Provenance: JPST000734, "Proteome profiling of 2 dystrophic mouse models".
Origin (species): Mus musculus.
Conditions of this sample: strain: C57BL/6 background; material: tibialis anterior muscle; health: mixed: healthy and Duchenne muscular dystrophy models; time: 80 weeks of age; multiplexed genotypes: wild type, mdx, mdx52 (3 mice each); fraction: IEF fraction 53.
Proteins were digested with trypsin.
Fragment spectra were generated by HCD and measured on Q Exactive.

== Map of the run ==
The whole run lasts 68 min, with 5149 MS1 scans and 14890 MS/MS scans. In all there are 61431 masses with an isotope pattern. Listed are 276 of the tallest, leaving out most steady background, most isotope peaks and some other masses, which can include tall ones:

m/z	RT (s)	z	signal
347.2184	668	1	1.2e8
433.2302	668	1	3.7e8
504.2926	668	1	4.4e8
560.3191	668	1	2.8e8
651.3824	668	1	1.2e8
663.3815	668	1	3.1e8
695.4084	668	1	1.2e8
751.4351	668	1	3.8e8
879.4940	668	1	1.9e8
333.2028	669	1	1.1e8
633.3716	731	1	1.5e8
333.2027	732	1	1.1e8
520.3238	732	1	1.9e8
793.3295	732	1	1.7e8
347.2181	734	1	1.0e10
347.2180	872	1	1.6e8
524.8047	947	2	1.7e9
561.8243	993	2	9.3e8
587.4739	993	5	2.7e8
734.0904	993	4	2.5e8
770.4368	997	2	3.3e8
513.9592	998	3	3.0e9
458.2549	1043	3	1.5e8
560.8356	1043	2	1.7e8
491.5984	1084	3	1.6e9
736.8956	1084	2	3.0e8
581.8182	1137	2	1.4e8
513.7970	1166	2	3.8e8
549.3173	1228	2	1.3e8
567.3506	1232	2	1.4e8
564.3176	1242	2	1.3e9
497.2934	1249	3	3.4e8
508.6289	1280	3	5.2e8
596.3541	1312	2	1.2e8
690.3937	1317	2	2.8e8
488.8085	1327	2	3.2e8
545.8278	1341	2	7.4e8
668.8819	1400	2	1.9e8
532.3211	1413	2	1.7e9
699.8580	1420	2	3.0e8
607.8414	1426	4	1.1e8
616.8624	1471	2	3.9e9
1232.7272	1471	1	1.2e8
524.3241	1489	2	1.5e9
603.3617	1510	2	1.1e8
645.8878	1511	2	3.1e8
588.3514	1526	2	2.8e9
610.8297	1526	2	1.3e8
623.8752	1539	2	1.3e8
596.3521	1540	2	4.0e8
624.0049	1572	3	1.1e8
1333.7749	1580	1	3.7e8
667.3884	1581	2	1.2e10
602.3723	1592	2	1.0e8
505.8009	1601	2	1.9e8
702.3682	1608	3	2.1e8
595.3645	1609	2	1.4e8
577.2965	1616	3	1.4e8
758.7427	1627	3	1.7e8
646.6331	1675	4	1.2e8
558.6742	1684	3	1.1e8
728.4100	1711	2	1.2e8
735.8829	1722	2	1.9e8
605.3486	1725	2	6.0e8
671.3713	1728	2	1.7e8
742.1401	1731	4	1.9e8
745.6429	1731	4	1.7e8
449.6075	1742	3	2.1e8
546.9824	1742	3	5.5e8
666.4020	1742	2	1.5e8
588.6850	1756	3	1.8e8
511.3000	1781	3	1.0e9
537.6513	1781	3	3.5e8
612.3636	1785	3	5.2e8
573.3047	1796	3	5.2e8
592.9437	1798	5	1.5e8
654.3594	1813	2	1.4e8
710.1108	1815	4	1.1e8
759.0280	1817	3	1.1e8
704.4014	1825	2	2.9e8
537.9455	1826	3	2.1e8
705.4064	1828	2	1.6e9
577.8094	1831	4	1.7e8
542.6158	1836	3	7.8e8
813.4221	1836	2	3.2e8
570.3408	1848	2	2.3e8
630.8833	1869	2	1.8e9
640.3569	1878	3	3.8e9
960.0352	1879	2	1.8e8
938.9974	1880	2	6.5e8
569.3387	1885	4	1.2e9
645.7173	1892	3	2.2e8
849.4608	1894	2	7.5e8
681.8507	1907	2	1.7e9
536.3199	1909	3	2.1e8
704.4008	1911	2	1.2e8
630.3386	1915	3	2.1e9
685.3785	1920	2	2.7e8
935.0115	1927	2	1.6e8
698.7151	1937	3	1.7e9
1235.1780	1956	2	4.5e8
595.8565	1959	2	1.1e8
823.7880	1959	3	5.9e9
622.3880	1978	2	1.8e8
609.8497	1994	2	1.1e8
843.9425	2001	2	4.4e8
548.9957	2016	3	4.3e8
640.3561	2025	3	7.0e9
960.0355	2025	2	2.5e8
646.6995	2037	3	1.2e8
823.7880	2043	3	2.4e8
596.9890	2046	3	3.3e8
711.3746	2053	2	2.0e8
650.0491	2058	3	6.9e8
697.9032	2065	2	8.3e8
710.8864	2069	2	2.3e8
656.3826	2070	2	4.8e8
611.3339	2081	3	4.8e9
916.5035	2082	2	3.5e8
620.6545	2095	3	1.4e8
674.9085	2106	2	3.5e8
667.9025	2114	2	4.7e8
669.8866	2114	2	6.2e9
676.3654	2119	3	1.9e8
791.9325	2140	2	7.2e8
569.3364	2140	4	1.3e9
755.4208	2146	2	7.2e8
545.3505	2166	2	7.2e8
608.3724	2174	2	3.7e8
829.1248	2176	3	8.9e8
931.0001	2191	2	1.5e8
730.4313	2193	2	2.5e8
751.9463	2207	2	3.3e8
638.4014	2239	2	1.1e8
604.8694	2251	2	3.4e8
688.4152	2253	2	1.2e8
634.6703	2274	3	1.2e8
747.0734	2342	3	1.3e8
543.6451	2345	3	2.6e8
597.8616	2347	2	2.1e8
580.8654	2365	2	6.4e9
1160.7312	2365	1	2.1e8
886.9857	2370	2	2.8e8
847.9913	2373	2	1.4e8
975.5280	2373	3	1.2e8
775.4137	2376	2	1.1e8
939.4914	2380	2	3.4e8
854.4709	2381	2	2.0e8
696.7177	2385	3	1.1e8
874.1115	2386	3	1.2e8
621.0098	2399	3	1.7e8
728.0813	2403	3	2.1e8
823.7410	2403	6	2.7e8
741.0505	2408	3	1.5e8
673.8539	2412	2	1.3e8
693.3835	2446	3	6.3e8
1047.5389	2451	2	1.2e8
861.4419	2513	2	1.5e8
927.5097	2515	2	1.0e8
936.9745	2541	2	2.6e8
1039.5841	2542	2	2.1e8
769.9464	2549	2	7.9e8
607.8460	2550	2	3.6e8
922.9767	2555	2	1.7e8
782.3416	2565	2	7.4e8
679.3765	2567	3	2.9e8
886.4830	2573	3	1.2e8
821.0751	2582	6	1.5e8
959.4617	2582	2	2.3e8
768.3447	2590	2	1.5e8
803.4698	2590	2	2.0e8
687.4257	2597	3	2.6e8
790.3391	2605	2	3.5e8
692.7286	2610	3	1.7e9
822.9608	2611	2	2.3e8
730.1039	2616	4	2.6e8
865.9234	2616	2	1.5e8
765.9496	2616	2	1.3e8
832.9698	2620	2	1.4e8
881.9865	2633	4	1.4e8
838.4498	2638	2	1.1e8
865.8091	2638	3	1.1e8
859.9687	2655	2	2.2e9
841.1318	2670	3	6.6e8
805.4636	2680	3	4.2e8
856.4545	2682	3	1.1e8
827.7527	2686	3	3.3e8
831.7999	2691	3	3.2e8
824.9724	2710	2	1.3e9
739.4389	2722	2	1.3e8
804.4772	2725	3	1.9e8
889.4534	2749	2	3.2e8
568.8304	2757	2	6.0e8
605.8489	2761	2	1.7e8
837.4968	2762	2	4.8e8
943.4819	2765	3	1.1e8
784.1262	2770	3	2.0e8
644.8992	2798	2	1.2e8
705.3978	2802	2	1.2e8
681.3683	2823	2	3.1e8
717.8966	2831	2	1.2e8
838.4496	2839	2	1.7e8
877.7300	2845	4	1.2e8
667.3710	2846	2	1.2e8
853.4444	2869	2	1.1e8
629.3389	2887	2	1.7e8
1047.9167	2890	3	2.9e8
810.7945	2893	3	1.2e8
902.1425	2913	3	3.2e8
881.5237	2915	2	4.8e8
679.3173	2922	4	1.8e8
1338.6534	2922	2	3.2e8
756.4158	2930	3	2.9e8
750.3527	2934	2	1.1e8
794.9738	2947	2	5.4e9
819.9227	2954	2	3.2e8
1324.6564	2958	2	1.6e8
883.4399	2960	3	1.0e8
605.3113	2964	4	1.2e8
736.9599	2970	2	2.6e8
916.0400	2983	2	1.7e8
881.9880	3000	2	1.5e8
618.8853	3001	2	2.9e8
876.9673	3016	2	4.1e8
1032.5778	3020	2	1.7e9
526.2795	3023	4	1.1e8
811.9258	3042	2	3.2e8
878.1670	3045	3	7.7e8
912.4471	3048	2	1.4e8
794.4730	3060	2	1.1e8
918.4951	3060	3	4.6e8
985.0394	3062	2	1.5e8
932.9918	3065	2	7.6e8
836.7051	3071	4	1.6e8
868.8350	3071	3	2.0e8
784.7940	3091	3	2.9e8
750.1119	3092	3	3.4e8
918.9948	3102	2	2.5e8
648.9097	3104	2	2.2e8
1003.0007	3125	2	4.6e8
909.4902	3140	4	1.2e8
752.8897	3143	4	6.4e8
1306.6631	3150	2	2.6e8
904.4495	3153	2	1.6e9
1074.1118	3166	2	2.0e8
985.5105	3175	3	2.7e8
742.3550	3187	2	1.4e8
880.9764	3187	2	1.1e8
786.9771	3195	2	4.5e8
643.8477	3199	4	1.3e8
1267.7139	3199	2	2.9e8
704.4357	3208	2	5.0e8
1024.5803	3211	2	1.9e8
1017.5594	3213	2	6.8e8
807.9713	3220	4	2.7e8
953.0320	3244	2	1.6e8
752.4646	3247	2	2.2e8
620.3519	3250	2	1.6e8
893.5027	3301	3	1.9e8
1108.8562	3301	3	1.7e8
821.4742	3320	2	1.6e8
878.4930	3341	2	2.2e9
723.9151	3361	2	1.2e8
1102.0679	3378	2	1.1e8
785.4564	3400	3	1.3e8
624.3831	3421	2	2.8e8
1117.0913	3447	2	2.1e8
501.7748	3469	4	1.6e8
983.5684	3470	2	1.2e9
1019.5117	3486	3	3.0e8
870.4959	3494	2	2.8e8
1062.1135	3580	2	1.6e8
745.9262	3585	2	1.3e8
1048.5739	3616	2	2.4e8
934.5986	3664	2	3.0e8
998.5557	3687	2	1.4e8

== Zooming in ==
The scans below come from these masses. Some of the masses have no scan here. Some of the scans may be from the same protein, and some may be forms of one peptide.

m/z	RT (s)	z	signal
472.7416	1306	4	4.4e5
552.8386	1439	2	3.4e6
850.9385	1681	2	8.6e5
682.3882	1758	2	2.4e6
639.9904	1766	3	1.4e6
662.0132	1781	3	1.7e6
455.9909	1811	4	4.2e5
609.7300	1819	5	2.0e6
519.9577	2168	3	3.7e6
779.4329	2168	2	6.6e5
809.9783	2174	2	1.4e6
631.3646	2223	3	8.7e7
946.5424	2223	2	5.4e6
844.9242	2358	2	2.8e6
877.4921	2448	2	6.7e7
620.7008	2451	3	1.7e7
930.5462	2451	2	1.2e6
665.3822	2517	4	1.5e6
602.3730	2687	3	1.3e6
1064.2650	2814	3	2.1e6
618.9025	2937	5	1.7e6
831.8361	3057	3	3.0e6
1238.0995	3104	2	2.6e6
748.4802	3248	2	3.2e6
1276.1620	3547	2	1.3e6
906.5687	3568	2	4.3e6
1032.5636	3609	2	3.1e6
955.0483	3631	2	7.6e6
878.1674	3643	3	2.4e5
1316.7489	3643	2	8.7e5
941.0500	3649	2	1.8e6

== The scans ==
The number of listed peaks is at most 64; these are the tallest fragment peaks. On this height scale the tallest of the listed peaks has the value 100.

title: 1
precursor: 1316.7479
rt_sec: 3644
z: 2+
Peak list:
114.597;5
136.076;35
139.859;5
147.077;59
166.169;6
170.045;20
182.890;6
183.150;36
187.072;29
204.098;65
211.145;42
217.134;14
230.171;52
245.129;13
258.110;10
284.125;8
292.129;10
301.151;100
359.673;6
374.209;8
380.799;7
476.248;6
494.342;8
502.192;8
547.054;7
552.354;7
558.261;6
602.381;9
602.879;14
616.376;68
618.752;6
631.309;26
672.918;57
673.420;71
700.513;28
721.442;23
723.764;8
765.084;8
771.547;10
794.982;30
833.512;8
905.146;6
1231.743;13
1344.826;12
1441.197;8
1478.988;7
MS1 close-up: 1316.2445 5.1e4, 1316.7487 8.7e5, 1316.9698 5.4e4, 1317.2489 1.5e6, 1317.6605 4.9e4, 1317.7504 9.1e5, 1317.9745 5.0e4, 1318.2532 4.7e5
Possible peptides:
#1 (+229.16)-LK(+229.16)APFSELPFLPLYQEPGQ	99%
Protein: Isoform 2 of Nuclear receptor-interacting protein 2 (Nrip2, Q9JHR9-2)
Annotated peaks: 136.076 (immonium Y); 147.077 (y1); 183.150 (int. LP-CO); 187.072 (y2-NH3); 204.098 (y2); 211.145 (int. LP); 217.134 (int. PF-CO); 230.171 (tag ion); 245.129 (int. PF); 258.110 (int. QE); 284.125 (y3-NH3); 292.129 (int. YQ); 301.151 (y3); 374.209 (int. PLY); 558.261 (y5); 631.309 (int. PLYQE); 673.420 (int. K(+229.16)APF); 700.513 (b2); 721.442 (b9(2+)); 771.547 (b3); 794.982 (b10(2+)); 1231.743 (b7); 1344.826 (b8)

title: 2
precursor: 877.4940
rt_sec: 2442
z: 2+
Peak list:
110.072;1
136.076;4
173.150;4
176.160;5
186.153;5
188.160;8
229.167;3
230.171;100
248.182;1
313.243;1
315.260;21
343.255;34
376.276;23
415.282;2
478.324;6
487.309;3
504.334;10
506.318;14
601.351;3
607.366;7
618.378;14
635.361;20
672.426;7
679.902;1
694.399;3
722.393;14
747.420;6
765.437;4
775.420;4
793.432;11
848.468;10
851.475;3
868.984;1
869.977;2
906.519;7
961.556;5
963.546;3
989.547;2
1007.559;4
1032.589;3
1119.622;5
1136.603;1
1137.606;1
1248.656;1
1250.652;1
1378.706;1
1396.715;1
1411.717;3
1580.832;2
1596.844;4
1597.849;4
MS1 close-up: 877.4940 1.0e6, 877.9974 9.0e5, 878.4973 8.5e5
Possible peptides:
#1 (+229.16)-LYESALTENQK(+229.16)	99%
Protein: Protein phosphatase 1 regulatory subunit 12B (Ppp1r12b, Q8BG95)
Annotated peaks: 136.076 (immonium Y); 230.171 (tag ion); 315.260 (a1); 343.255 (b1); 376.276 (y1); 478.324 (a2); 487.309 (y2-NH3); 504.334 (y2); 506.318 (b2); 601.351 (y3-NH3); 607.366 (a3); 618.378 (y3); 635.361 (b3); 694.399 (a4); 722.393 (b4); 747.420 (y4); 765.437 (a5); 775.420 (b5-H2O); 793.432 (b5); 848.468 (y5); 868.984 (prec-NH3(2+)); 906.519 (b6); 961.556 (y6); 989.547 (b7-H2O); 1007.559 (b7); 1032.589 (y7); 1119.622 (y8); 1136.603 (b8); 1137.606 (b8+i); 1248.656 (y9); 1250.652 (b9); 1378.706 (b10); 1411.717 (y10)

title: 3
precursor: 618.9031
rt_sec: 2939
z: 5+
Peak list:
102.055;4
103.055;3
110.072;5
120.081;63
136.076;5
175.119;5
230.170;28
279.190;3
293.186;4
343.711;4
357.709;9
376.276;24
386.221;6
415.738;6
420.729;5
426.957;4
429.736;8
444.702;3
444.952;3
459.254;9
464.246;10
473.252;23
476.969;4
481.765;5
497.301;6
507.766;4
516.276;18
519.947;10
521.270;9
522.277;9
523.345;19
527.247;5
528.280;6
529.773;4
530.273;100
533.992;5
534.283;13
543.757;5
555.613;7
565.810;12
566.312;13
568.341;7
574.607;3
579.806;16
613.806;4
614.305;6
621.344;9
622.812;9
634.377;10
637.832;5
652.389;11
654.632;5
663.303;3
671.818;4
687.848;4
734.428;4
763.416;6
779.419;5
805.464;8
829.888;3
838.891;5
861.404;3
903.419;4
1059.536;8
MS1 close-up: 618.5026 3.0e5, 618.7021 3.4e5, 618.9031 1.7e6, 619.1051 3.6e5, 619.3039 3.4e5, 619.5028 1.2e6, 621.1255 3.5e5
Possible peptides: none found

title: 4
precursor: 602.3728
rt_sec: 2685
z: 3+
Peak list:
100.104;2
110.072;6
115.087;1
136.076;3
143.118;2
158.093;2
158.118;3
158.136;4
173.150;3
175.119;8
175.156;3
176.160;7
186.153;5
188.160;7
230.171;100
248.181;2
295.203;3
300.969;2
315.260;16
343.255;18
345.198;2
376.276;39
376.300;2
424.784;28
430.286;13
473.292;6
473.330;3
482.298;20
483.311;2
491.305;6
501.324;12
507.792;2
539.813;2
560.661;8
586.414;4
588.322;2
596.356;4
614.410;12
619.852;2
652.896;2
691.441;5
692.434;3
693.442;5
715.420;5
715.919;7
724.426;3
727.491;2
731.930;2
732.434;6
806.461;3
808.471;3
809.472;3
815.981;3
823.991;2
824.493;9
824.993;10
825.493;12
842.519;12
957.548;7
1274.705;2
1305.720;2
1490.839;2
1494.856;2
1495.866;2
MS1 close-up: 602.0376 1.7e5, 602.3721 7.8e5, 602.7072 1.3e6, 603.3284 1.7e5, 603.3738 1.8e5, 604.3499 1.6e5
Possible peptides:
#1 (+229.16)-ISALLDDK(+229.16)DK(+229.16)	99%
Protein: Protein phosphatase 1 regulatory subunit 12B (Ppp1r12b, Q8BG95)
Annotated peaks: 230.171 (tag ion); 315.260 (a1); 343.255 (b1); 376.276 (y1); 424.784 (y3(2+)); 430.286 (b2); 473.292 (y2-H2O); 473.330 (a3); 482.298 (y4(2+)); 483.311 (b3-H2O); 491.305 (y2); 501.324 (b3); 539.813 (y5(2+)); 586.414 (a4); 588.322 (int. DDK(+229.16)); 596.356 (y6(2+)); 614.410 (b4); 652.896 (y7(2+)); 715.420 (b9(2+)); 715.919 (b9(2+)+i); 727.491 (b5); 731.930 (y9(2+)); 842.519 (b6); 957.548 (b7)

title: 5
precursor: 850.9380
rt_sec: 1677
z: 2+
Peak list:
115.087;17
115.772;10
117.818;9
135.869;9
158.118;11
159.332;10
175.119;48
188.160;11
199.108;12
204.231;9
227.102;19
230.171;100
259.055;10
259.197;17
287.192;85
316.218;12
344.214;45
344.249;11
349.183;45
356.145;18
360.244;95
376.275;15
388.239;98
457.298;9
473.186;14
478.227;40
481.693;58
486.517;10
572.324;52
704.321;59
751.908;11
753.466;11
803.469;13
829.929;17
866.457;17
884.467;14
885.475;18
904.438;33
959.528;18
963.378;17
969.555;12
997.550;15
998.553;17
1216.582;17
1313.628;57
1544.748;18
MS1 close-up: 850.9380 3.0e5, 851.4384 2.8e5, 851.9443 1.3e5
Possible peptides:
#1 (+229.16)-GTPSPQSIPEESSR	99%
Protein: Kinesin-like protein KIF13A (Kif13a, Q9EQW7)
Annotated peaks: 175.119 (y1); 199.108 (int. TP); 227.102 (int. PE); 230.171 (tag ion); 259.197 (a1); 287.192 (b1); 349.183 (y3); 356.145 (int. PEE); 360.244 (a2); 388.239 (b2); 457.298 (a3); 478.227 (y4); 572.324 (b4); 704.321 (y6); 866.457 (b7-H2O); 884.467 (b7); 904.438 (y8); 969.555 (a8); 997.550 (b8); 998.553 (b8+i); 1216.582 (y11); 1313.628 (y12)

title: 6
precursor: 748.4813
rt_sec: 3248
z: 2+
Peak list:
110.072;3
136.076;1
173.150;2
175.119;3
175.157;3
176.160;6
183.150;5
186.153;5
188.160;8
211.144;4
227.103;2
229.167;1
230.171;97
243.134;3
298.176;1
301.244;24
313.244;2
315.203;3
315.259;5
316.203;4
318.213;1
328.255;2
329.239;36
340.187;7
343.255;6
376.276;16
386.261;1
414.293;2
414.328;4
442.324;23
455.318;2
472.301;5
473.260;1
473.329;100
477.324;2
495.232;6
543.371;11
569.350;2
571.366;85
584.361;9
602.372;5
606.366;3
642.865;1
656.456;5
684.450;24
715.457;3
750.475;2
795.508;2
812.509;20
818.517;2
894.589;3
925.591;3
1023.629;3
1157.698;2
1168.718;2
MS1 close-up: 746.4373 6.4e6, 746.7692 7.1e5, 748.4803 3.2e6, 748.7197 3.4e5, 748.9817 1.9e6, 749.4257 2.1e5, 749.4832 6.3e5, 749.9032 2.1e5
Possible peptides:
#1 (+229.16)-VLEIPLEPK(+229.16)	99%
Protein: Nuclear factor of activated T-cells, cytoplasmic 2 (Nfatc2, Q60591)
Annotated peaks: 183.150 (int. IP-CO); 211.144 (int. IP); 227.103 (int. EP); 230.171 (tag ion); 243.134 (int. LE); 301.244 (a1); 329.239 (b1); 340.187 (int. EIP); 376.276 (y1); 414.328 (a2); 442.324 (b2); 455.318 (y2-H2O); 473.329 (y2); 543.371 (a3); 571.366 (b3); 584.361 (y8(2+)); 602.372 (y3); 656.456 (a4); 684.450 (b4); 715.457 (y4); 812.509 (y5); 894.589 (b6); 925.591 (y6); 1023.629 (b7)

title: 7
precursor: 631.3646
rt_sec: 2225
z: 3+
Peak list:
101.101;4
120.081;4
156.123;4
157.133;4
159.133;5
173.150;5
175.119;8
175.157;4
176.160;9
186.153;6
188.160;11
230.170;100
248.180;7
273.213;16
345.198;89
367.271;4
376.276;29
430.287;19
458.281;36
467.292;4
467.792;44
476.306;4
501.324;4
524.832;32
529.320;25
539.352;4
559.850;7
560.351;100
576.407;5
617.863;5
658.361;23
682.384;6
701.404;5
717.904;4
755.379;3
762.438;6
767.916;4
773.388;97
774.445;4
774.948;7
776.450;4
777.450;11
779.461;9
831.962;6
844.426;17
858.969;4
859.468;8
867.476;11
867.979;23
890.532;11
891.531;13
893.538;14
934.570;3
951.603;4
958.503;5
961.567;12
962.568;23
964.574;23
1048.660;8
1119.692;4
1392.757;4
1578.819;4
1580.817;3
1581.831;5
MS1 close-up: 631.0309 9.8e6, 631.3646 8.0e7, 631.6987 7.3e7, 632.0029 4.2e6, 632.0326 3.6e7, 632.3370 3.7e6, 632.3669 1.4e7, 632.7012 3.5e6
Possible peptides:
#1 (+229.16)-DLAEDAPW(+31.99)K(+229.16)K(+229.16)	90%
Protein: Filamin-C (Flnc, Q8VHX6) (or a close relative)
Annotated peaks: 230.170 (tag ion); 345.198 (b1); 367.271 (y2(2+)); 376.276 (y1); 430.287 (a2); 458.281 (b2); 467.792 (y3-NH3(2+)); 476.306 (y3(2+)); 501.324 (a3); 524.832 (y4(2+)); 529.320 (b3); 560.351 (y5(2+)); 617.863 (y6(2+)); 658.361 (b4); 682.384 (y7(2+)); 717.904 (y8(2+)); 755.379 (b5-H2O); 773.388 (b5); 774.445 (y9(2+)); 774.948 (y9(2+)+i); 844.426 (b6); 934.570 (y3-NH3); 951.603 (y3); 1048.660 (y4); 1119.692 (y5)

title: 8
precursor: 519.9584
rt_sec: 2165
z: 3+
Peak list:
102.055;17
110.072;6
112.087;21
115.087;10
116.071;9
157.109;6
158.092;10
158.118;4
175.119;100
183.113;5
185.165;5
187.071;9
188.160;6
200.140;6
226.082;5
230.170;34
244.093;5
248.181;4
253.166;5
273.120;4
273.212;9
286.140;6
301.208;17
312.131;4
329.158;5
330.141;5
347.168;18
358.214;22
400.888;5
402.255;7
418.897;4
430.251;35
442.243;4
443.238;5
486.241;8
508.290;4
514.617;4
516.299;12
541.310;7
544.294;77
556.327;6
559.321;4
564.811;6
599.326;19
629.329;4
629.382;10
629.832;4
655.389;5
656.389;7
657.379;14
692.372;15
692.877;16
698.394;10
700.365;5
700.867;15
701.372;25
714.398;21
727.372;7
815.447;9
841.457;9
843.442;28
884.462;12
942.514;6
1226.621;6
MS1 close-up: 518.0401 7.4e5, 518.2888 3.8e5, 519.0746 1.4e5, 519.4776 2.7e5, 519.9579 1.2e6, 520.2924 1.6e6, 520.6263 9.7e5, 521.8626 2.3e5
Possible peptides:
#1 (+229.16)-AENLGEVLRGDR	99%
Protein: Transmembrane 9 superfamily member 4 (Tm9sf4, Q8BH24)
Annotated peaks: 102.055 (immonium E); 112.087 (immonium R-NH3); 157.109 (y1-H2O); 158.092 (y1-NH3); 175.119 (y1); 187.071 (int. GE); 226.082 (int. EN-H2O); 230.170 (tag ion); 244.093 (int. EN); 273.120 (y2-NH3); 273.212 (a1); 286.140 (int. GEV); 301.208 (b1); 329.158 (y3-H2O); 330.141 (y3-NH3); 347.168 (y3); 358.214 (y6(2+)); 402.255 (a2); 430.251 (b2); 442.243 (y8-H2O(2+)); 486.241 (y4-NH3); 516.299 (a3); 544.294 (b3); 564.811 (y10(2+)); 599.326 (y5-NH3); 629.329 (y11(2+)); 629.382 (a4); 629.832 (y11(2+)+i); 657.379 (b4); 692.372 (b11(2+)); 692.877 (b11(2+)+i); 698.394 (y6-NH3); 714.398 (b5); 815.447 (a6); 843.442 (b6); 884.462 (y8-NH3); 942.514 (b7)

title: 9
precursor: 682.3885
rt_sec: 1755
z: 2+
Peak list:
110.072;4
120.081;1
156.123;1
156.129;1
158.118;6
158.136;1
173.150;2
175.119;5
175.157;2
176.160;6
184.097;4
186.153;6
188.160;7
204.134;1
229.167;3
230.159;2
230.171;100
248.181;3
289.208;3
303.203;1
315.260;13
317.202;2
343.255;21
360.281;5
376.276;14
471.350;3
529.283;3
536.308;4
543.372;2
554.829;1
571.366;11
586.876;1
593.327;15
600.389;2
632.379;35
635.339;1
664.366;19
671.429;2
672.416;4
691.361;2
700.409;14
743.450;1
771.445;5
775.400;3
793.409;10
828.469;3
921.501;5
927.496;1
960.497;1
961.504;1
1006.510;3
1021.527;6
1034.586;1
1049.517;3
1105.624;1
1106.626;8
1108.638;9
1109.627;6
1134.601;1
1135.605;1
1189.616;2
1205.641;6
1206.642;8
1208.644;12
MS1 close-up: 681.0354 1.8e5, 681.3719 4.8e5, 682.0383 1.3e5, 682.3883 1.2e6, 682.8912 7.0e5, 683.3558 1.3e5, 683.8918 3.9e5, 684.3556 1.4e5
Possible peptides:
#1 (+229.16)-LK(+100.02)EAGC(+57.02)K(+229.16)	90%
Protein: C->U-editing enzyme APOBEC-2 (Apobec2, Q9WV35)
Annotated peaks: 230.171 (tag ion); 315.260 (a1); 343.255 (b1); 376.276 (y1); 536.308 (y2); 543.372 (a2); 571.366 (b2); 593.327 (y3); 664.366 (y4); 672.416 (a3); 700.409 (b3); 743.450 (a4); 771.445 (b4); 775.400 (y5-H2O); 793.409 (y5); 828.469 (b5); 1021.527 (y6)

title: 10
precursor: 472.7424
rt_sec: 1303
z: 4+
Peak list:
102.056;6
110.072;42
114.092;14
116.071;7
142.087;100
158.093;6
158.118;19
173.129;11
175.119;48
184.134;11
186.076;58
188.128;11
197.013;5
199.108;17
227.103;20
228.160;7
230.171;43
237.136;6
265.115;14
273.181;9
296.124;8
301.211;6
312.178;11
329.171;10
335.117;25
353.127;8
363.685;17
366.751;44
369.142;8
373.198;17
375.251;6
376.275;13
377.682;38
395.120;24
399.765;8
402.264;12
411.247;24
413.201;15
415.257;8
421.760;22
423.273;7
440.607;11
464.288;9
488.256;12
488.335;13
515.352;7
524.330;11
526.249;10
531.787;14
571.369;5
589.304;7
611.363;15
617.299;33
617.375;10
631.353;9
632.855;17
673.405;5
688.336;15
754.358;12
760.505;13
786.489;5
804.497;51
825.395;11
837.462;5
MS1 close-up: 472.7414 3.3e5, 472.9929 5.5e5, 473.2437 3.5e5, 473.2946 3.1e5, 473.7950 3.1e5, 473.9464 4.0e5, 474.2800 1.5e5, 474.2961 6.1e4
Possible peptides:
#1 (+229.16)-EEEHAPEPESIVHR	99%
Protein: Cardiomyopathy-associated protein 5 (Cmya5, E9QLJ0)
Annotated peaks: 102.056 (immonium E); 110.072 (immonium H); 158.093 (y1-NH3); 175.119 (y1); 230.171 (tag ion); 312.178 (y2); 377.682 (b4(2+)); 411.247 (y3); 413.201 (b5(2+)); 488.256 (b2); 524.330 (y4); 526.249 (b7(2+)); 589.304 (a3); 611.363 (y5); 617.299 (b3); 754.358 (b4); 825.395 (b5); 837.462 (y7)

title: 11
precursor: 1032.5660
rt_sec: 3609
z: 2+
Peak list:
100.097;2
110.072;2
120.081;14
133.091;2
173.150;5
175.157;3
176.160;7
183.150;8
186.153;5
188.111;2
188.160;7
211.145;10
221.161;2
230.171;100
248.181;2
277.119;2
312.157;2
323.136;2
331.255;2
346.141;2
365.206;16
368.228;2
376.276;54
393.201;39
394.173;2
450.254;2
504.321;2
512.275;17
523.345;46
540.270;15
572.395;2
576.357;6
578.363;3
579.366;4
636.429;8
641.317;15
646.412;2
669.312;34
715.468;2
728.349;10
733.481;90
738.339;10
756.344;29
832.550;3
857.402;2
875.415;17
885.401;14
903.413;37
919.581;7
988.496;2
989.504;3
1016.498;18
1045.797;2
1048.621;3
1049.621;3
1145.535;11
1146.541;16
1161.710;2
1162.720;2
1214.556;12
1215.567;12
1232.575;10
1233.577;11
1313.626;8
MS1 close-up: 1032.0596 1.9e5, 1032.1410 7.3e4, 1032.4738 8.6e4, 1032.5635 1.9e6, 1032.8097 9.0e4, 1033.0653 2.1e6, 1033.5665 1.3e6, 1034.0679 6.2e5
Possible peptides:
#1 (+229.16)-M(+31.99)FESFIESVPLFK(+229.16)	90%
Protein: cAMP-dependent protein kinase type II-alpha regulatory subunit (Prkar2a, Q8K1M3)
Annotated peaks: 120.081 (immonium F); 183.150 (int. PL-CO); 211.145 (int. PL); 230.171 (tag ion); 277.119 (int. FE); 365.206 (a1); 376.276 (y1); 393.201 (b1); 512.275 (a2); 523.345 (y2); 540.270 (b2); 636.429 (y3); 641.317 (a3); 669.312 (b3); 715.468 (y4-H2O); 728.349 (a4); 733.481 (y4); 738.339 (b4-H2O); 756.344 (b4); 832.550 (y5); 875.415 (a5); 885.401 (b5-H2O); 903.413 (b5); 919.581 (y6); 988.496 (a6); 1016.498 (b6); 1048.621 (y7); 1049.621 (y7+i); 1145.535 (b7); 1161.710 (y8); 1162.720 (y8+i); 1214.556 (b8-H2O); 1215.567 (b8-H2O+i); 1232.575 (b8); 1233.577 (b8+i); 1313.626 (b9-H2O)

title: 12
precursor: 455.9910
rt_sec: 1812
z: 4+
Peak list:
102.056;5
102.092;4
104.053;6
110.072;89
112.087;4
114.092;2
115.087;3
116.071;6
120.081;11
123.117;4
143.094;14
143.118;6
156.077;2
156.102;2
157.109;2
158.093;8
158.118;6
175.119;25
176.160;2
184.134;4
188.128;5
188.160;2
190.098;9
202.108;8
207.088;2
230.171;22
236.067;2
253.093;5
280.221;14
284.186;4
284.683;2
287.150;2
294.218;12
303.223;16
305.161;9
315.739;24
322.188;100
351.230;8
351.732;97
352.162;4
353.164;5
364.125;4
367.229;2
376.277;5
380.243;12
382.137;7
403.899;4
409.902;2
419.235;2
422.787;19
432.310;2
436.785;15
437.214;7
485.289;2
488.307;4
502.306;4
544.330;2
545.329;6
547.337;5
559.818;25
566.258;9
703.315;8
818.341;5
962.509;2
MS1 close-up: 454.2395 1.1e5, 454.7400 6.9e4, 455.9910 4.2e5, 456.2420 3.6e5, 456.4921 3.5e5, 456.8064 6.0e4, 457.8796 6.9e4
Possible peptides:
#1 (+229.16)-K(+229.16)N(+0.98)GLMDHEDFR	99%
Protein: Alpha-actinin-2 (Actn2, Q9JI91)
Annotated peaks: 102.056 (immonium E); 104.053 (immonium M); 110.072 (immonium H); 112.087 (immonium R-NH3); 120.081 (immonium F); 157.109 (y1-H2O); 158.093 (y1-NH3); 175.119 (y1); 230.171 (tag ion); 253.093 (int. DH); 294.218 (b1(2+)); 305.161 (y2-NH3); 322.188 (y2); 351.732 (b2(2+)); 352.162 (y5(2+)); 364.125 (int. DHE-H2O); 380.243 (b3(2+)); 382.137 (int. DHE); 419.235 (b7(3+)); 436.785 (b4(2+)); 437.214 (y3); 502.306 (b5(2+)); 559.818 (b6(2+)); 566.258 (y4); 703.315 (y5); 818.341 (y6)

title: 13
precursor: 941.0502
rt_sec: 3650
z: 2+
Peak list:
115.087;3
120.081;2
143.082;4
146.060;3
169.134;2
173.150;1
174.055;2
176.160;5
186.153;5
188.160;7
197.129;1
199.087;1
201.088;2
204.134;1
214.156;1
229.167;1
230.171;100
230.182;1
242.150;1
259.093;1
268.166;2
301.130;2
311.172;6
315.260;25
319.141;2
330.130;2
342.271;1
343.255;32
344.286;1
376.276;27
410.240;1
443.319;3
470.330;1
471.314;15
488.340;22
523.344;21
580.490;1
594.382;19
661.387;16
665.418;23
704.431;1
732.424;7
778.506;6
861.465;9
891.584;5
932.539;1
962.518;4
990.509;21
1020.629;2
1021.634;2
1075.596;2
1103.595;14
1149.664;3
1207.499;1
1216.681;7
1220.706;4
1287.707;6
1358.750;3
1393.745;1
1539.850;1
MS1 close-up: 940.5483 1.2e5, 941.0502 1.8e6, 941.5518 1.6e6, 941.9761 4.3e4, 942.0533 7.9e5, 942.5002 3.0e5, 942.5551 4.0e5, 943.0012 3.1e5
Possible peptides:
#1 (+229.16)-IQW(+3.99)AEELIAAFK(+229.16)	90%
Protein: Citramalyl-CoA lyase, mitochondrial (Clybl, Q8R4N0)
Annotated peaks: 115.087 (int. AA-CO); 120.081 (immonium F); 143.082 (int. AA); 201.088 (int. AE); 230.171 (tag ion); 259.093 (int. EE); 315.260 (a1); 319.141 (int. QW(+3.99)); 330.130 (int. AEE); 343.255 (b1); 376.276 (y1); 443.319 (a2); 471.314 (b2); 523.344 (y2); 594.382 (y3); 661.387 (b3); 665.418 (y4); 704.431 (a4); 732.424 (b4); 778.506 (y5); 861.465 (b5); 891.584 (y6); 932.539 (prec-NH3(2+)); 962.518 (a6); 990.509 (b6); 1020.629 (y7); 1021.634 (y7+i); 1075.596 (a7); 1103.595 (b7); 1149.664 (y8); 1216.681 (b8); 1220.706 (y9); 1287.707 (b9); 1358.750 (b10); 1393.745 (y10-NH3)

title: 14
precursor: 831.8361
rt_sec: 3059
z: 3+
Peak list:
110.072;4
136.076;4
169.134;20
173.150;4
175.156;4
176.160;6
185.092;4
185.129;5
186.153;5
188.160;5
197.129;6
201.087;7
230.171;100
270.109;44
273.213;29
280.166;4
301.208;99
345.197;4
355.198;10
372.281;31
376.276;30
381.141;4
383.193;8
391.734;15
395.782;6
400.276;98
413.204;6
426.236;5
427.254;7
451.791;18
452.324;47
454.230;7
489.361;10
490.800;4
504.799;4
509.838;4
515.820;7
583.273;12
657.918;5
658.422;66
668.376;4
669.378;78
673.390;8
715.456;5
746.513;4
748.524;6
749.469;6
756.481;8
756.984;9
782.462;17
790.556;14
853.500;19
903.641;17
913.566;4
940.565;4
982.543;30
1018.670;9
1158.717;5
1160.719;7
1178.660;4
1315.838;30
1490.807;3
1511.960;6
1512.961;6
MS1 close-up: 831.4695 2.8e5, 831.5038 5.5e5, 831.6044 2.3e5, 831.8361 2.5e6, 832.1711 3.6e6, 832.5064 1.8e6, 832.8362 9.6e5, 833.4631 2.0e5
Possible peptides:
#1 (+229.16)-AVPGDLAEPVPSLDLGK(+229.16)K(+229.16)	99%
Protein: Myozenin-3 (Myoz3, Q8R4E4)
Annotated peaks: 169.134 (int. VP-CO); 185.092 (int. PS); 185.129 (int. LA); 197.129 (int. VP); 201.087 (int. AE); 230.171 (tag ion); 270.109 (int. PGD); 273.213 (a1); 301.208 (b1); 372.281 (a2); 376.276 (y1); 383.193 (int. PGDL); 395.782 (y3(2+)); 400.276 (b2); 413.204 (int. PSLD); 452.324 (y4(2+)); 454.230 (int. PGDLA); 509.838 (y5(2+)); 583.273 (int. PGDLAE); 658.422 (y8(2+)); 669.378 (b5); 756.481 (y10(2+)); 756.984 (y10(2+)+i); 782.462 (b6); 790.556 (y3); 853.500 (b7); 903.641 (y4); 982.543 (b8); 1018.670 (y5); 1178.660 (b10); 1315.838 (y8); 1511.960 (y10); 1512.961 (y10+i)

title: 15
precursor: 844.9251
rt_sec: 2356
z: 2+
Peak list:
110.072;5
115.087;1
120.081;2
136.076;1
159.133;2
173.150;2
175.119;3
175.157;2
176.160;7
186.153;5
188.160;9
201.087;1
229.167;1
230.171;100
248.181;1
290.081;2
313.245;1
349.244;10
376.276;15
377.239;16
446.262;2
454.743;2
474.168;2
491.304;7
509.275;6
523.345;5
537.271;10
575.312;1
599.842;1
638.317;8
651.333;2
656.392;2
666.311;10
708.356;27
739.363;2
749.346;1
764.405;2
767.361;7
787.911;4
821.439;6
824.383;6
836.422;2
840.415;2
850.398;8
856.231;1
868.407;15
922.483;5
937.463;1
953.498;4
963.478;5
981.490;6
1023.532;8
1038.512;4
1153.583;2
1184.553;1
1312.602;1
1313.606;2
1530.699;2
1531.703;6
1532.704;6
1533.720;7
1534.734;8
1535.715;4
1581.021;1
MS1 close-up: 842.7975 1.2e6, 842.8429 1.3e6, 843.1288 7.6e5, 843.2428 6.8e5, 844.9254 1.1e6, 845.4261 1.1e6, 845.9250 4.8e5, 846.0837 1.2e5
Possible peptides:
#1 (+229.16)-FC(+57.02)ETTIGC(+57.02)K(+229.16)D	99%
Protein: Glycerol-3-phosphate dehydrogenase [NAD(+)], cytoplasmic (Gpd1, P13707)
Annotated peaks: 120.081 (immonium F); 230.171 (tag ion); 290.081 (int. C(+57.02)E); 349.244 (a1); 377.239 (b1); 491.304 (y2); 509.275 (a2); 537.271 (b2); 638.317 (a3); 651.333 (y3); 666.311 (b3); 708.356 (y4); 739.363 (a4); 749.346 (b4-H2O); 767.361 (b4); 821.439 (y5); 840.415 (a5); 850.398 (b5-H2O); 868.407 (b5); 922.483 (y6); 953.498 (a6); 963.478 (b6-H2O); 981.490 (b6); 1023.532 (y7); 1038.512 (b7); 1312.602 (y9)

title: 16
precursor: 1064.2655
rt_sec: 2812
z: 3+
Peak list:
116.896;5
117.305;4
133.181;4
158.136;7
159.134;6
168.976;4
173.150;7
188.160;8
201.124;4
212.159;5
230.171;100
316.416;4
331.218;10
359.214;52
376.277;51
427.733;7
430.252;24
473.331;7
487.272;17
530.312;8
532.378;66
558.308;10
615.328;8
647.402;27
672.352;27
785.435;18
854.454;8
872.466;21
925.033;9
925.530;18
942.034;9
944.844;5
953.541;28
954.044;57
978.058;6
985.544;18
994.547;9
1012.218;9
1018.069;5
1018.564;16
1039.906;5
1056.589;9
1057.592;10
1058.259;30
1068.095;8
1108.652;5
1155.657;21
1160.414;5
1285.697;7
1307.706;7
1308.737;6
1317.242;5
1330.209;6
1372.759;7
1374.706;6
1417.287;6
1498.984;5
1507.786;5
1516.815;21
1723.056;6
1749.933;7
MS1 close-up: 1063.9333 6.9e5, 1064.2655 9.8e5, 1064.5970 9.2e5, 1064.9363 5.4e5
Possible peptides:
#1 (+229.16)-EAGAGGLSIAVEGPSK(+229.16)AEIAFEDRK(+229.16) selected as M+1	99%
Protein: Filamin-C (Flnc, Q8VHX6)
Annotated peaks: 201.124 (int. LS); 230.171 (tag ion); 331.218 (a1); 359.214 (b1); 376.277 (y1); 430.252 (b2); 487.272 (b3); 530.312 (a4); 532.378 (y2); 558.308 (b4); 615.328 (b5); 647.402 (y3); 672.352 (b6); 785.435 (b7); 854.454 (b8-H2O); 872.466 (b8); 925.033 (y12(2+)); 925.530 (y12(2+)+i); 942.034 (b16(2+)); 953.541 (y13(2+)); 954.044 (y13(2+)+i); 985.544 (b9); 994.547 (y6); 1018.069 (y14(2+)); 1018.564 (y14(2+)+i); 1056.589 (b10); 1057.592 (b10+i); 1058.259 (prec-NH3(3+)); 1155.657 (b11); 1307.706 (y9); 1507.786 (b15-H2O)

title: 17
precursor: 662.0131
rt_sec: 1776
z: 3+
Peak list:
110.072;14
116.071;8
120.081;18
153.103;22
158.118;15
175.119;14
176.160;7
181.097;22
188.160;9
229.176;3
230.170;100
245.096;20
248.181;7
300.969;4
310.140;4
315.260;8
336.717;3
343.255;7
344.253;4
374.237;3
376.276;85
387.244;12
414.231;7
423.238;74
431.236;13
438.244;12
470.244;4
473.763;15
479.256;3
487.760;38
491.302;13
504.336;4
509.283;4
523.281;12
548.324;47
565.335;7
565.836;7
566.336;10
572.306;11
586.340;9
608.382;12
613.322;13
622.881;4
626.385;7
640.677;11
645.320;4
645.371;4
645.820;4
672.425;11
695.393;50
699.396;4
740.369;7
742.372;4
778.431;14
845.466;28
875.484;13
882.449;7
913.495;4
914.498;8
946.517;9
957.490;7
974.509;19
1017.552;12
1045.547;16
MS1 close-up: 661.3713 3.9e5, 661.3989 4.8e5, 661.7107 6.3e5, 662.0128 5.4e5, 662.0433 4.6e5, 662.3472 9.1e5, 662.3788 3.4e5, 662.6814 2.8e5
Possible peptides:
#1 (+229.16)-RVGTSDEAPM(+15.99)FGDK(+229.16)	99%
Protein: Peptidyl-prolyl cis-trans isomerase FKBP5 (Fkbp5, Q64378)
Annotated peaks: 120.081 (immonium F); 230.170 (tag ion); 245.096 (int. PM(+15.99)); 376.276 (y1); 414.231 (b6-H2O(2+)); 423.238 (b6(2+)); 438.244 (y6-CH4SO(2+)); 470.244 (y6(2+)); 487.760 (b7(2+)); 491.302 (y2); 523.281 (b8(2+)); 548.324 (y3); 626.385 (b4-NH3); 640.677 (prec-CH4SO(3+)); 645.320 (b10(2+)); 645.820 (b10(2+)+i); 695.393 (y4); 778.431 (y5-CH4SO); 845.466 (b6); 875.484 (y6-CH4SO); 946.517 (a7); 957.490 (b7-NH3); 974.509 (b7); 1017.552 (a8); 1045.547 (b8)

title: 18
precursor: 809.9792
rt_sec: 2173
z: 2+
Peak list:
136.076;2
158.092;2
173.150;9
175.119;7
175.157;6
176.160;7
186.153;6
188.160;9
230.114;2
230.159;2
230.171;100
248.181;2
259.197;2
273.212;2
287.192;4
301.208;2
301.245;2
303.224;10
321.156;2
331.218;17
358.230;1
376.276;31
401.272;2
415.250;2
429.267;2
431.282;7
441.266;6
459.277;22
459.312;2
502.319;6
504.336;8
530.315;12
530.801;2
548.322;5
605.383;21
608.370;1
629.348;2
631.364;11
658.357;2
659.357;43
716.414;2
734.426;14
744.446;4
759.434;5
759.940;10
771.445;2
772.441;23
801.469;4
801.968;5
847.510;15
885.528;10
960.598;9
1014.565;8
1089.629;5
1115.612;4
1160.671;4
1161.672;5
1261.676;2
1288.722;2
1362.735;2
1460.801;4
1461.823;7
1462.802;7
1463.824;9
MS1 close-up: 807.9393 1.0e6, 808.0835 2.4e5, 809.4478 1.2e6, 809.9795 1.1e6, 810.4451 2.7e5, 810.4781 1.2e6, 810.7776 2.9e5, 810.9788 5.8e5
Possible peptides:
#1 (+229.16)-TQAEILETQK(+229.16)	99%
Protein: EH domain binding protein 1-like 1 (Ehbp1l1, E9QP49)
Annotated peaks: 230.114 (int. TQ); 230.171 (tag ion); 303.224 (a1); 331.218 (b1); 376.276 (y1); 415.250 (y5-H2O(2+)); 431.282 (a2); 441.266 (b2-H2O); 459.277 (b2); 502.319 (a3); 504.336 (y2); 530.315 (b3); 605.383 (y3); 631.364 (a4); 659.357 (b4); 716.414 (y4-H2O); 734.426 (y4); 744.446 (a5); 772.441 (b5); 801.469 (prec-NH3(2+)); 801.968 (prec-NH3(2+)+i); 847.510 (y5); 885.528 (b6); 960.598 (y6); 1014.565 (b7); 1089.629 (y7); 1115.612 (b8); 1160.671 (y8); 1161.672 (y8+i); 1288.722 (y9)

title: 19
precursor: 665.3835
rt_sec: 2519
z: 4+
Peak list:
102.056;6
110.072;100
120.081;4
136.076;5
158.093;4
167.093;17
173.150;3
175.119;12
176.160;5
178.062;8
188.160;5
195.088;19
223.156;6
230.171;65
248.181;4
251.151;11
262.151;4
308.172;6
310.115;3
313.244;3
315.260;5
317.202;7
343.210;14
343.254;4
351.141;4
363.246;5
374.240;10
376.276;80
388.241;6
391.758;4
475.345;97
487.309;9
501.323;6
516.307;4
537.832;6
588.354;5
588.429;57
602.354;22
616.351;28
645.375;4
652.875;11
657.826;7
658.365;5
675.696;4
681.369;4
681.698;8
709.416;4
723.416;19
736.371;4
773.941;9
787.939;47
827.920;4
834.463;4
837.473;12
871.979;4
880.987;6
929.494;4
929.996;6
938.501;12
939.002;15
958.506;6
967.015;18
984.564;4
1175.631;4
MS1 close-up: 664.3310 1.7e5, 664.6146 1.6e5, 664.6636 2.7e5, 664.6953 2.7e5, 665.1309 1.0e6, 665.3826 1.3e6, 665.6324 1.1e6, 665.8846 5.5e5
Possible peptides:
#1 (+229.16)-SALDK(+229.16)TEELEVSN(+0.98)GHLVK(+229.16) selected as M+1	90%
Protein: Isoform 2 of Leucine-rich repeat flightless-interacting protein 1 (Lrrfip1, Q3UZ39-2) (or a close relative)
Annotated peaks: 102.056 (immonium E); 110.072 (immonium H); 167.093 (int. GH-CO); 195.088 (int. GH); 223.156 (int. HL-CO); 230.171 (tag ion); 251.151 (int. HL); 308.172 (int. GHL); 310.115 (int. N(+0.98)GH); 317.202 (b1); 363.246 (y4(2+)); 376.276 (y1); 388.241 (b2); 391.758 (y5(2+)); 475.345 (y2); 487.309 (b5(2+)); 501.323 (b3); 537.832 (b6(2+)); 588.354 (a4); 588.429 (y3); 602.354 (b7(2+)); 616.351 (b4); 658.365 (b8-NH3(2+)); 723.416 (b9(2+)); 787.939 (b10(2+)); 837.473 (b11(2+)); 871.979 (b12-H2O(2+)); 880.987 (b12(2+)); 929.494 (b13-H2O(2+)); 929.996 (b13-NH3(2+)); 938.501 (b13(2+)); 939.002 (b13(2+)+i); 958.506 (b14-NH3(2+)); 967.015 (b14(2+)); 984.564 (y7)

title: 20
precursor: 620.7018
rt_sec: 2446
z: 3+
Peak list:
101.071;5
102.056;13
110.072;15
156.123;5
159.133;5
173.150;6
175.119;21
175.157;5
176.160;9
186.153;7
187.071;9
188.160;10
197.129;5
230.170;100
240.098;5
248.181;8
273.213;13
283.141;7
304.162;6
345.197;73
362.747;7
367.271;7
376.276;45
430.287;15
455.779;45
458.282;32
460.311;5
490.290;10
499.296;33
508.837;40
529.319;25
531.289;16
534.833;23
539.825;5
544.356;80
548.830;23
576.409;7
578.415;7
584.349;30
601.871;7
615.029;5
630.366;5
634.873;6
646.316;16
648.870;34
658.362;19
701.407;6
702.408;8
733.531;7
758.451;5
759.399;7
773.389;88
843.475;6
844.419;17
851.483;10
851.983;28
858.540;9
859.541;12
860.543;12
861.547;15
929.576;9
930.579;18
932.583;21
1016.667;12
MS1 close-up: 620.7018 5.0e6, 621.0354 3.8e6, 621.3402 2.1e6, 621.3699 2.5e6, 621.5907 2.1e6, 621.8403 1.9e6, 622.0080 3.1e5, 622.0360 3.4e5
Compared with scan 7, the neutral mass is about 31.99 Da lighter. The peaks in common include that scan's b1, b2, b3, b4, b5, b6, y1 and y2(2+). Moved by the same mass, divided by the ion's charge: scan 7's y3(2+) to 460.311, y4 to 1016.667, y4(2+) to 508.837, y5(2+) to 544.356, y6(2+) to 601.871.
Possible peptides:
#1 (+229.16)-DLAEDAPWK(+229.16)K(+229.16)	99%
Protein: Filamin-C (Flnc, Q8VHX6) (or a close relative)
Annotated peaks: 102.056 (immonium E); 187.071 (int. DA); 230.170 (tag ion); 345.197 (b1); 367.271 (y2(2+)); 376.276 (y1); 430.287 (a2); 458.282 (b2); 460.311 (y3(2+)); 508.837 (y4(2+)); 529.319 (b3); 544.356 (y5(2+)); 601.871 (y6(2+)); 615.029 (prec-NH3(3+)); 630.366 (a4); 658.362 (b4); 733.531 (y2); 758.451 (y9(2+)); 773.389 (b5); 844.419 (b6); 1016.667 (y4)

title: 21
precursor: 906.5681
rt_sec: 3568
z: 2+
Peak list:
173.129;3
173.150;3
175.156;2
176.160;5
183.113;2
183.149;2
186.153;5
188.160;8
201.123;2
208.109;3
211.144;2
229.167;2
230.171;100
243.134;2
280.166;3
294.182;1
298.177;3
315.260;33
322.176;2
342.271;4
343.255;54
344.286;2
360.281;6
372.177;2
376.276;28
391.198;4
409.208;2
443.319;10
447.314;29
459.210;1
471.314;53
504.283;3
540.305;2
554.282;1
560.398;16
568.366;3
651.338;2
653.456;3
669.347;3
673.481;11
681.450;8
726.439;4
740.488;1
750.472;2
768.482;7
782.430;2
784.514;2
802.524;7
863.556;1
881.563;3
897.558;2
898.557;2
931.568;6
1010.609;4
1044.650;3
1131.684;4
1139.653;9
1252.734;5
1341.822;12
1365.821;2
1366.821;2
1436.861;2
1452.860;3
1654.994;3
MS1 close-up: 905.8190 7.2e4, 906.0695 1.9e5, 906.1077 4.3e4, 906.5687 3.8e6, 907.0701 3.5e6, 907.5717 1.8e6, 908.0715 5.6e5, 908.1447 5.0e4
Possible peptides:
#1 (+229.16)-IQPLSLEELLAK(+229.16)	99%
Protein: Probable ATP-dependent RNA helicase DDX23 (Ddx23, D3Z0M9)
Annotated peaks: 173.129 (int. LS-CO); 183.113 (int. LS-H2O); 183.149 (int. PL-CO); 201.123 (int. LS); 211.144 (int. PL); 230.171 (tag ion); 243.134 (int. LE); 280.166 (int. PLS-H2O); 298.177 (int. PLS); 315.260 (a1); 343.255 (b1); 372.177 (int. LEE); 376.276 (y1); 443.319 (a2); 447.314 (y2); 459.210 (int. SLEE); 471.314 (b2); 540.305 (int. PLSLE); 560.398 (y3); 568.366 (b3); 653.456 (a4); 669.347 (int. PLSLEE); 673.481 (y4); 681.450 (b4); 726.439 (y11-H2O(2+)); 740.488 (a5); 750.472 (b5-H2O); 768.482 (b5); 784.514 (y5-H2O); 802.524 (y5); 863.556 (b6-H2O); 881.563 (b6); 897.558 (prec-H2O(2+)); 931.568 (y6); 1010.609 (b7); 1044.650 (y7); 1131.684 (y8); 1139.653 (b8); 1252.734 (b9); 1341.822 (y10); 1365.821 (b10); 1366.821 (b10+i); 1436.861 (b11); 1452.860 (y11-NH3)

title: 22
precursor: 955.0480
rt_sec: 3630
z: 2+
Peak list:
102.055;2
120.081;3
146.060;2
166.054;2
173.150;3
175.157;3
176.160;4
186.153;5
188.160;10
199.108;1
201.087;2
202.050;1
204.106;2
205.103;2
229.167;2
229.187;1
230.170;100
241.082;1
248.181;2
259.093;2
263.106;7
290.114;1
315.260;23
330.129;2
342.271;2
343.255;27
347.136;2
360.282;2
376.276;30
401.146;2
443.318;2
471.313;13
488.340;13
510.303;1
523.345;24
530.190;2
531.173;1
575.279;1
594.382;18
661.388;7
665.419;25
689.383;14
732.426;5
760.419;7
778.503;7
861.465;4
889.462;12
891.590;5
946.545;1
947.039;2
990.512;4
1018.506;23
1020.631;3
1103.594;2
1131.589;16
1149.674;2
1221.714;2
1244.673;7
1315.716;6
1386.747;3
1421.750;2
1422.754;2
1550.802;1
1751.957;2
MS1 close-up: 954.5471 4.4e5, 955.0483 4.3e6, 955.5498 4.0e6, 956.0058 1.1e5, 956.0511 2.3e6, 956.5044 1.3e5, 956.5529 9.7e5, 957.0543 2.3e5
Relative to scan 13, this peptide measures about 28.00 Da heavier. The peaks in common include that scan's y1, y2, y3, y4, y5, y6, y7 and y8. Moved by the same mass: scan 13's b3 to 689.383, b4 to 760.419, b5 to 889.462, b6 to 1018.506, b7 to 1131.589.
Possible peptides:
#1 (+229.16)-IQW(+31.99)AEELIAAFK(+229.16)	90%
Protein: Citramalyl-CoA lyase, mitochondrial (Clybl, Q8R4N0)
Annotated peaks: 102.055 (immonium E); 120.081 (immonium F); 201.087 (int. AE); 230.170 (tag ion); 241.082 (int. EE-H2O); 259.093 (int. EE); 290.114 (int. W(+31.99)A); 315.260 (a1); 330.129 (int. AEE); 343.255 (b1); 347.136 (int. QW(+31.99)); 376.276 (y1); 443.318 (a2); 471.313 (b2); 523.345 (y2); 594.382 (y3); 661.388 (a3); 665.419 (y4); 689.383 (b3); 732.426 (a4); 760.419 (b4); 778.503 (y5); 861.465 (a5); 889.462 (b5); 891.590 (y6); 990.512 (a6); 1018.506 (b6); 1020.631 (y7); 1103.594 (a7); 1131.589 (b7); 1149.674 (y8); 1244.673 (b8); 1315.716 (b9); 1386.747 (b10); 1421.750 (y10-NH3); 1422.754 (y10-NH3+i)

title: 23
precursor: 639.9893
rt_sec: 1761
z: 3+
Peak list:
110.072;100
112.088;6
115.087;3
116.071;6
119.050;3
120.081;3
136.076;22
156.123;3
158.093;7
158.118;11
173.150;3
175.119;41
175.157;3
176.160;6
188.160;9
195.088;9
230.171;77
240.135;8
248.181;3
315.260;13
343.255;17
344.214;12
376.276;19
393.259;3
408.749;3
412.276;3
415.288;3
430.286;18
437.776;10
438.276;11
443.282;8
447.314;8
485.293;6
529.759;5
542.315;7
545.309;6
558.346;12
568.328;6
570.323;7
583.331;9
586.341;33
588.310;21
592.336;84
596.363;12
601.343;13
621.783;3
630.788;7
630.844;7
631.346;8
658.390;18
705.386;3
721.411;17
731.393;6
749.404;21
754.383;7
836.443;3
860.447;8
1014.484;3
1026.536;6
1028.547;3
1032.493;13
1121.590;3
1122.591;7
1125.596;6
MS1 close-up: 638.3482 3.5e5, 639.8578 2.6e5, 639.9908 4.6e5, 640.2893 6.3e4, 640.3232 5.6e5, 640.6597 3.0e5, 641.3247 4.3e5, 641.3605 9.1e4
Possible peptides:
#1 (+229.16)-PTGTYHGDSDLQLER	99%
Protein: Tubulin beta-4B chain (Tubb4b, P68372) (or a close relative)
Annotated peaks: 110.072 (immonium H); 112.088 (immonium R-NH3); 136.076 (immonium Y); 158.093 (y1-NH3); 175.119 (y1); 230.171 (tag ion); 485.293 (b3); 529.759 (b8(2+)); 545.309 (y4); 558.346 (a4); 568.328 (b4-H2O); 586.341 (b4); 621.783 (b10-H2O(2+)); 630.788 (b10(2+)); 658.390 (y5); 721.411 (a5); 731.393 (b5-H2O); 749.404 (b5); 860.447 (y7); 1014.484 (y9-H2O); 1032.493 (y9)

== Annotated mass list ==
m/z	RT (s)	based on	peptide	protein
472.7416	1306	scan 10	(+229.16)-EEEHAPEPESIVHR	Cmya5
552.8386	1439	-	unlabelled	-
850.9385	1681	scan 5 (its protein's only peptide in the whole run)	(+229.16)-GTPSPQSIPEESSR	Kif13a (rests on one peptide)
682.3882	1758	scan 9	(+229.16)-LK(+100.02)EAGC(+57.02)K(+229.16)	Apobec2
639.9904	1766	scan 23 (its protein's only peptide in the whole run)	(+229.16)-PTGTYHGDSDLQLER	Tubb4b (or a close relative) (rests on one peptide)
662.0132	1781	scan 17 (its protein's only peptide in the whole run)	(+229.16)-RVGTSDEAPM(+15.99)FGDK(+229.16)	Fkbp5 (rests on one peptide)
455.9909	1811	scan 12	(+229.16)-K(+229.16)N(+0.98)GLMDHEDFR	Actn2
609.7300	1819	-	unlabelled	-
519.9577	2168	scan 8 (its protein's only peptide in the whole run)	(+229.16)-AENLGEVLRGDR	Tm9sf4 (rests on one peptide)
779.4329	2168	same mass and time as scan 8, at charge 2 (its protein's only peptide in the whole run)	(+229.16)-AENLGEVLRGDR	Tm9sf4 (rests on one peptide)
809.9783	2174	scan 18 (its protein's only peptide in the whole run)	(+229.16)-TQAEILETQK(+229.16)	Ehbp1l1 (rests on one peptide)
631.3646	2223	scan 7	(+229.16)-DLAEDAPW(+31.99)K(+229.16)K(+229.16)	Flnc (or a close relative)
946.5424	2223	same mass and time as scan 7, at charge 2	(+229.16)-DLAEDAPW(+31.99)K(+229.16)K(+229.16)	Flnc (or a close relative)
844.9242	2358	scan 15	(+229.16)-FC(+57.02)ETTIGC(+57.02)K(+229.16)D	Gpd1
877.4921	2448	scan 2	(+229.16)-LYESALTENQK(+229.16)	Ppp1r12b
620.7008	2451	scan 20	(+229.16)-DLAEDAPWK(+229.16)K(+229.16)	Flnc (or a close relative)
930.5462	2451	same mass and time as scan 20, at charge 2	(+229.16)-DLAEDAPWK(+229.16)K(+229.16)	Flnc (or a close relative)
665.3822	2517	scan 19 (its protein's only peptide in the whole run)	(+229.16)-SALDK(+229.16)TEELEVSN(+0.98)GHLVK(+229.16) selected as M+1	Lrrfip1 (or a close relative) (rests on one peptide)
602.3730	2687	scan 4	(+229.16)-ISALLDDK(+229.16)DK(+229.16)	Ppp1r12b
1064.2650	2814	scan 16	(+229.16)-EAGAGGLSIAVEGPSK(+229.16)AEIAFEDRK(+229.16) selected as M+1	Flnc
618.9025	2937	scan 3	unlabelled	-
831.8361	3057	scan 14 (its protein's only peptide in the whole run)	(+229.16)-AVPGDLAEPVPSLDLGK(+229.16)K(+229.16)	Myoz3 (rests on one peptide)
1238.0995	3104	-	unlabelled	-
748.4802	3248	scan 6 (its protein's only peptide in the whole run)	(+229.16)-VLEIPLEPK(+229.16)	Nfatc2 (rests on one peptide)
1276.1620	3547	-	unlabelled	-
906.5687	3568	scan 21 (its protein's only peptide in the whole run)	(+229.16)-IQPLSLEELLAK(+229.16)	Ddx23 (rests on one peptide)
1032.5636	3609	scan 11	(+229.16)-M(+31.99)FESFIESVPLFK(+229.16)	Prkar2a
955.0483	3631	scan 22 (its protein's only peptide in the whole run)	(+229.16)-IQW(+31.99)AEELIAAFK(+229.16)	Clybl (rests on one peptide)
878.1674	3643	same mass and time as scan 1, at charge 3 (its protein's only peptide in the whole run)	(+229.16)-LK(+229.16)APFSELPFLPLYQEPGQ	Nrip2 (rests on one peptide)
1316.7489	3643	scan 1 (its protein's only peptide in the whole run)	(+229.16)-LK(+229.16)APFSELPFLPLYQEPGQ	Nrip2 (rests on one peptide)
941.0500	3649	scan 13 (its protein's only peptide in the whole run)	(+229.16)-IQW(+3.99)AEELIAAFK(+229.16)	Clybl (rests on one peptide)

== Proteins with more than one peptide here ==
- Scans 2 and 4: 2 peptides of Protein phosphatase 1 regulatory subunit 12B (Ppp1r12b, Q8BG95). These scans cover residues 476-485 and 879-889 of its 976 residues.
- Scans 7, 16 and 20: 2 peptides of Filamin-C (Flnc, Q8VHX6). These scans cover residues 28-37 and 2342-2366 of its 2726 residues. 1 of the peptides could also come from a close relative.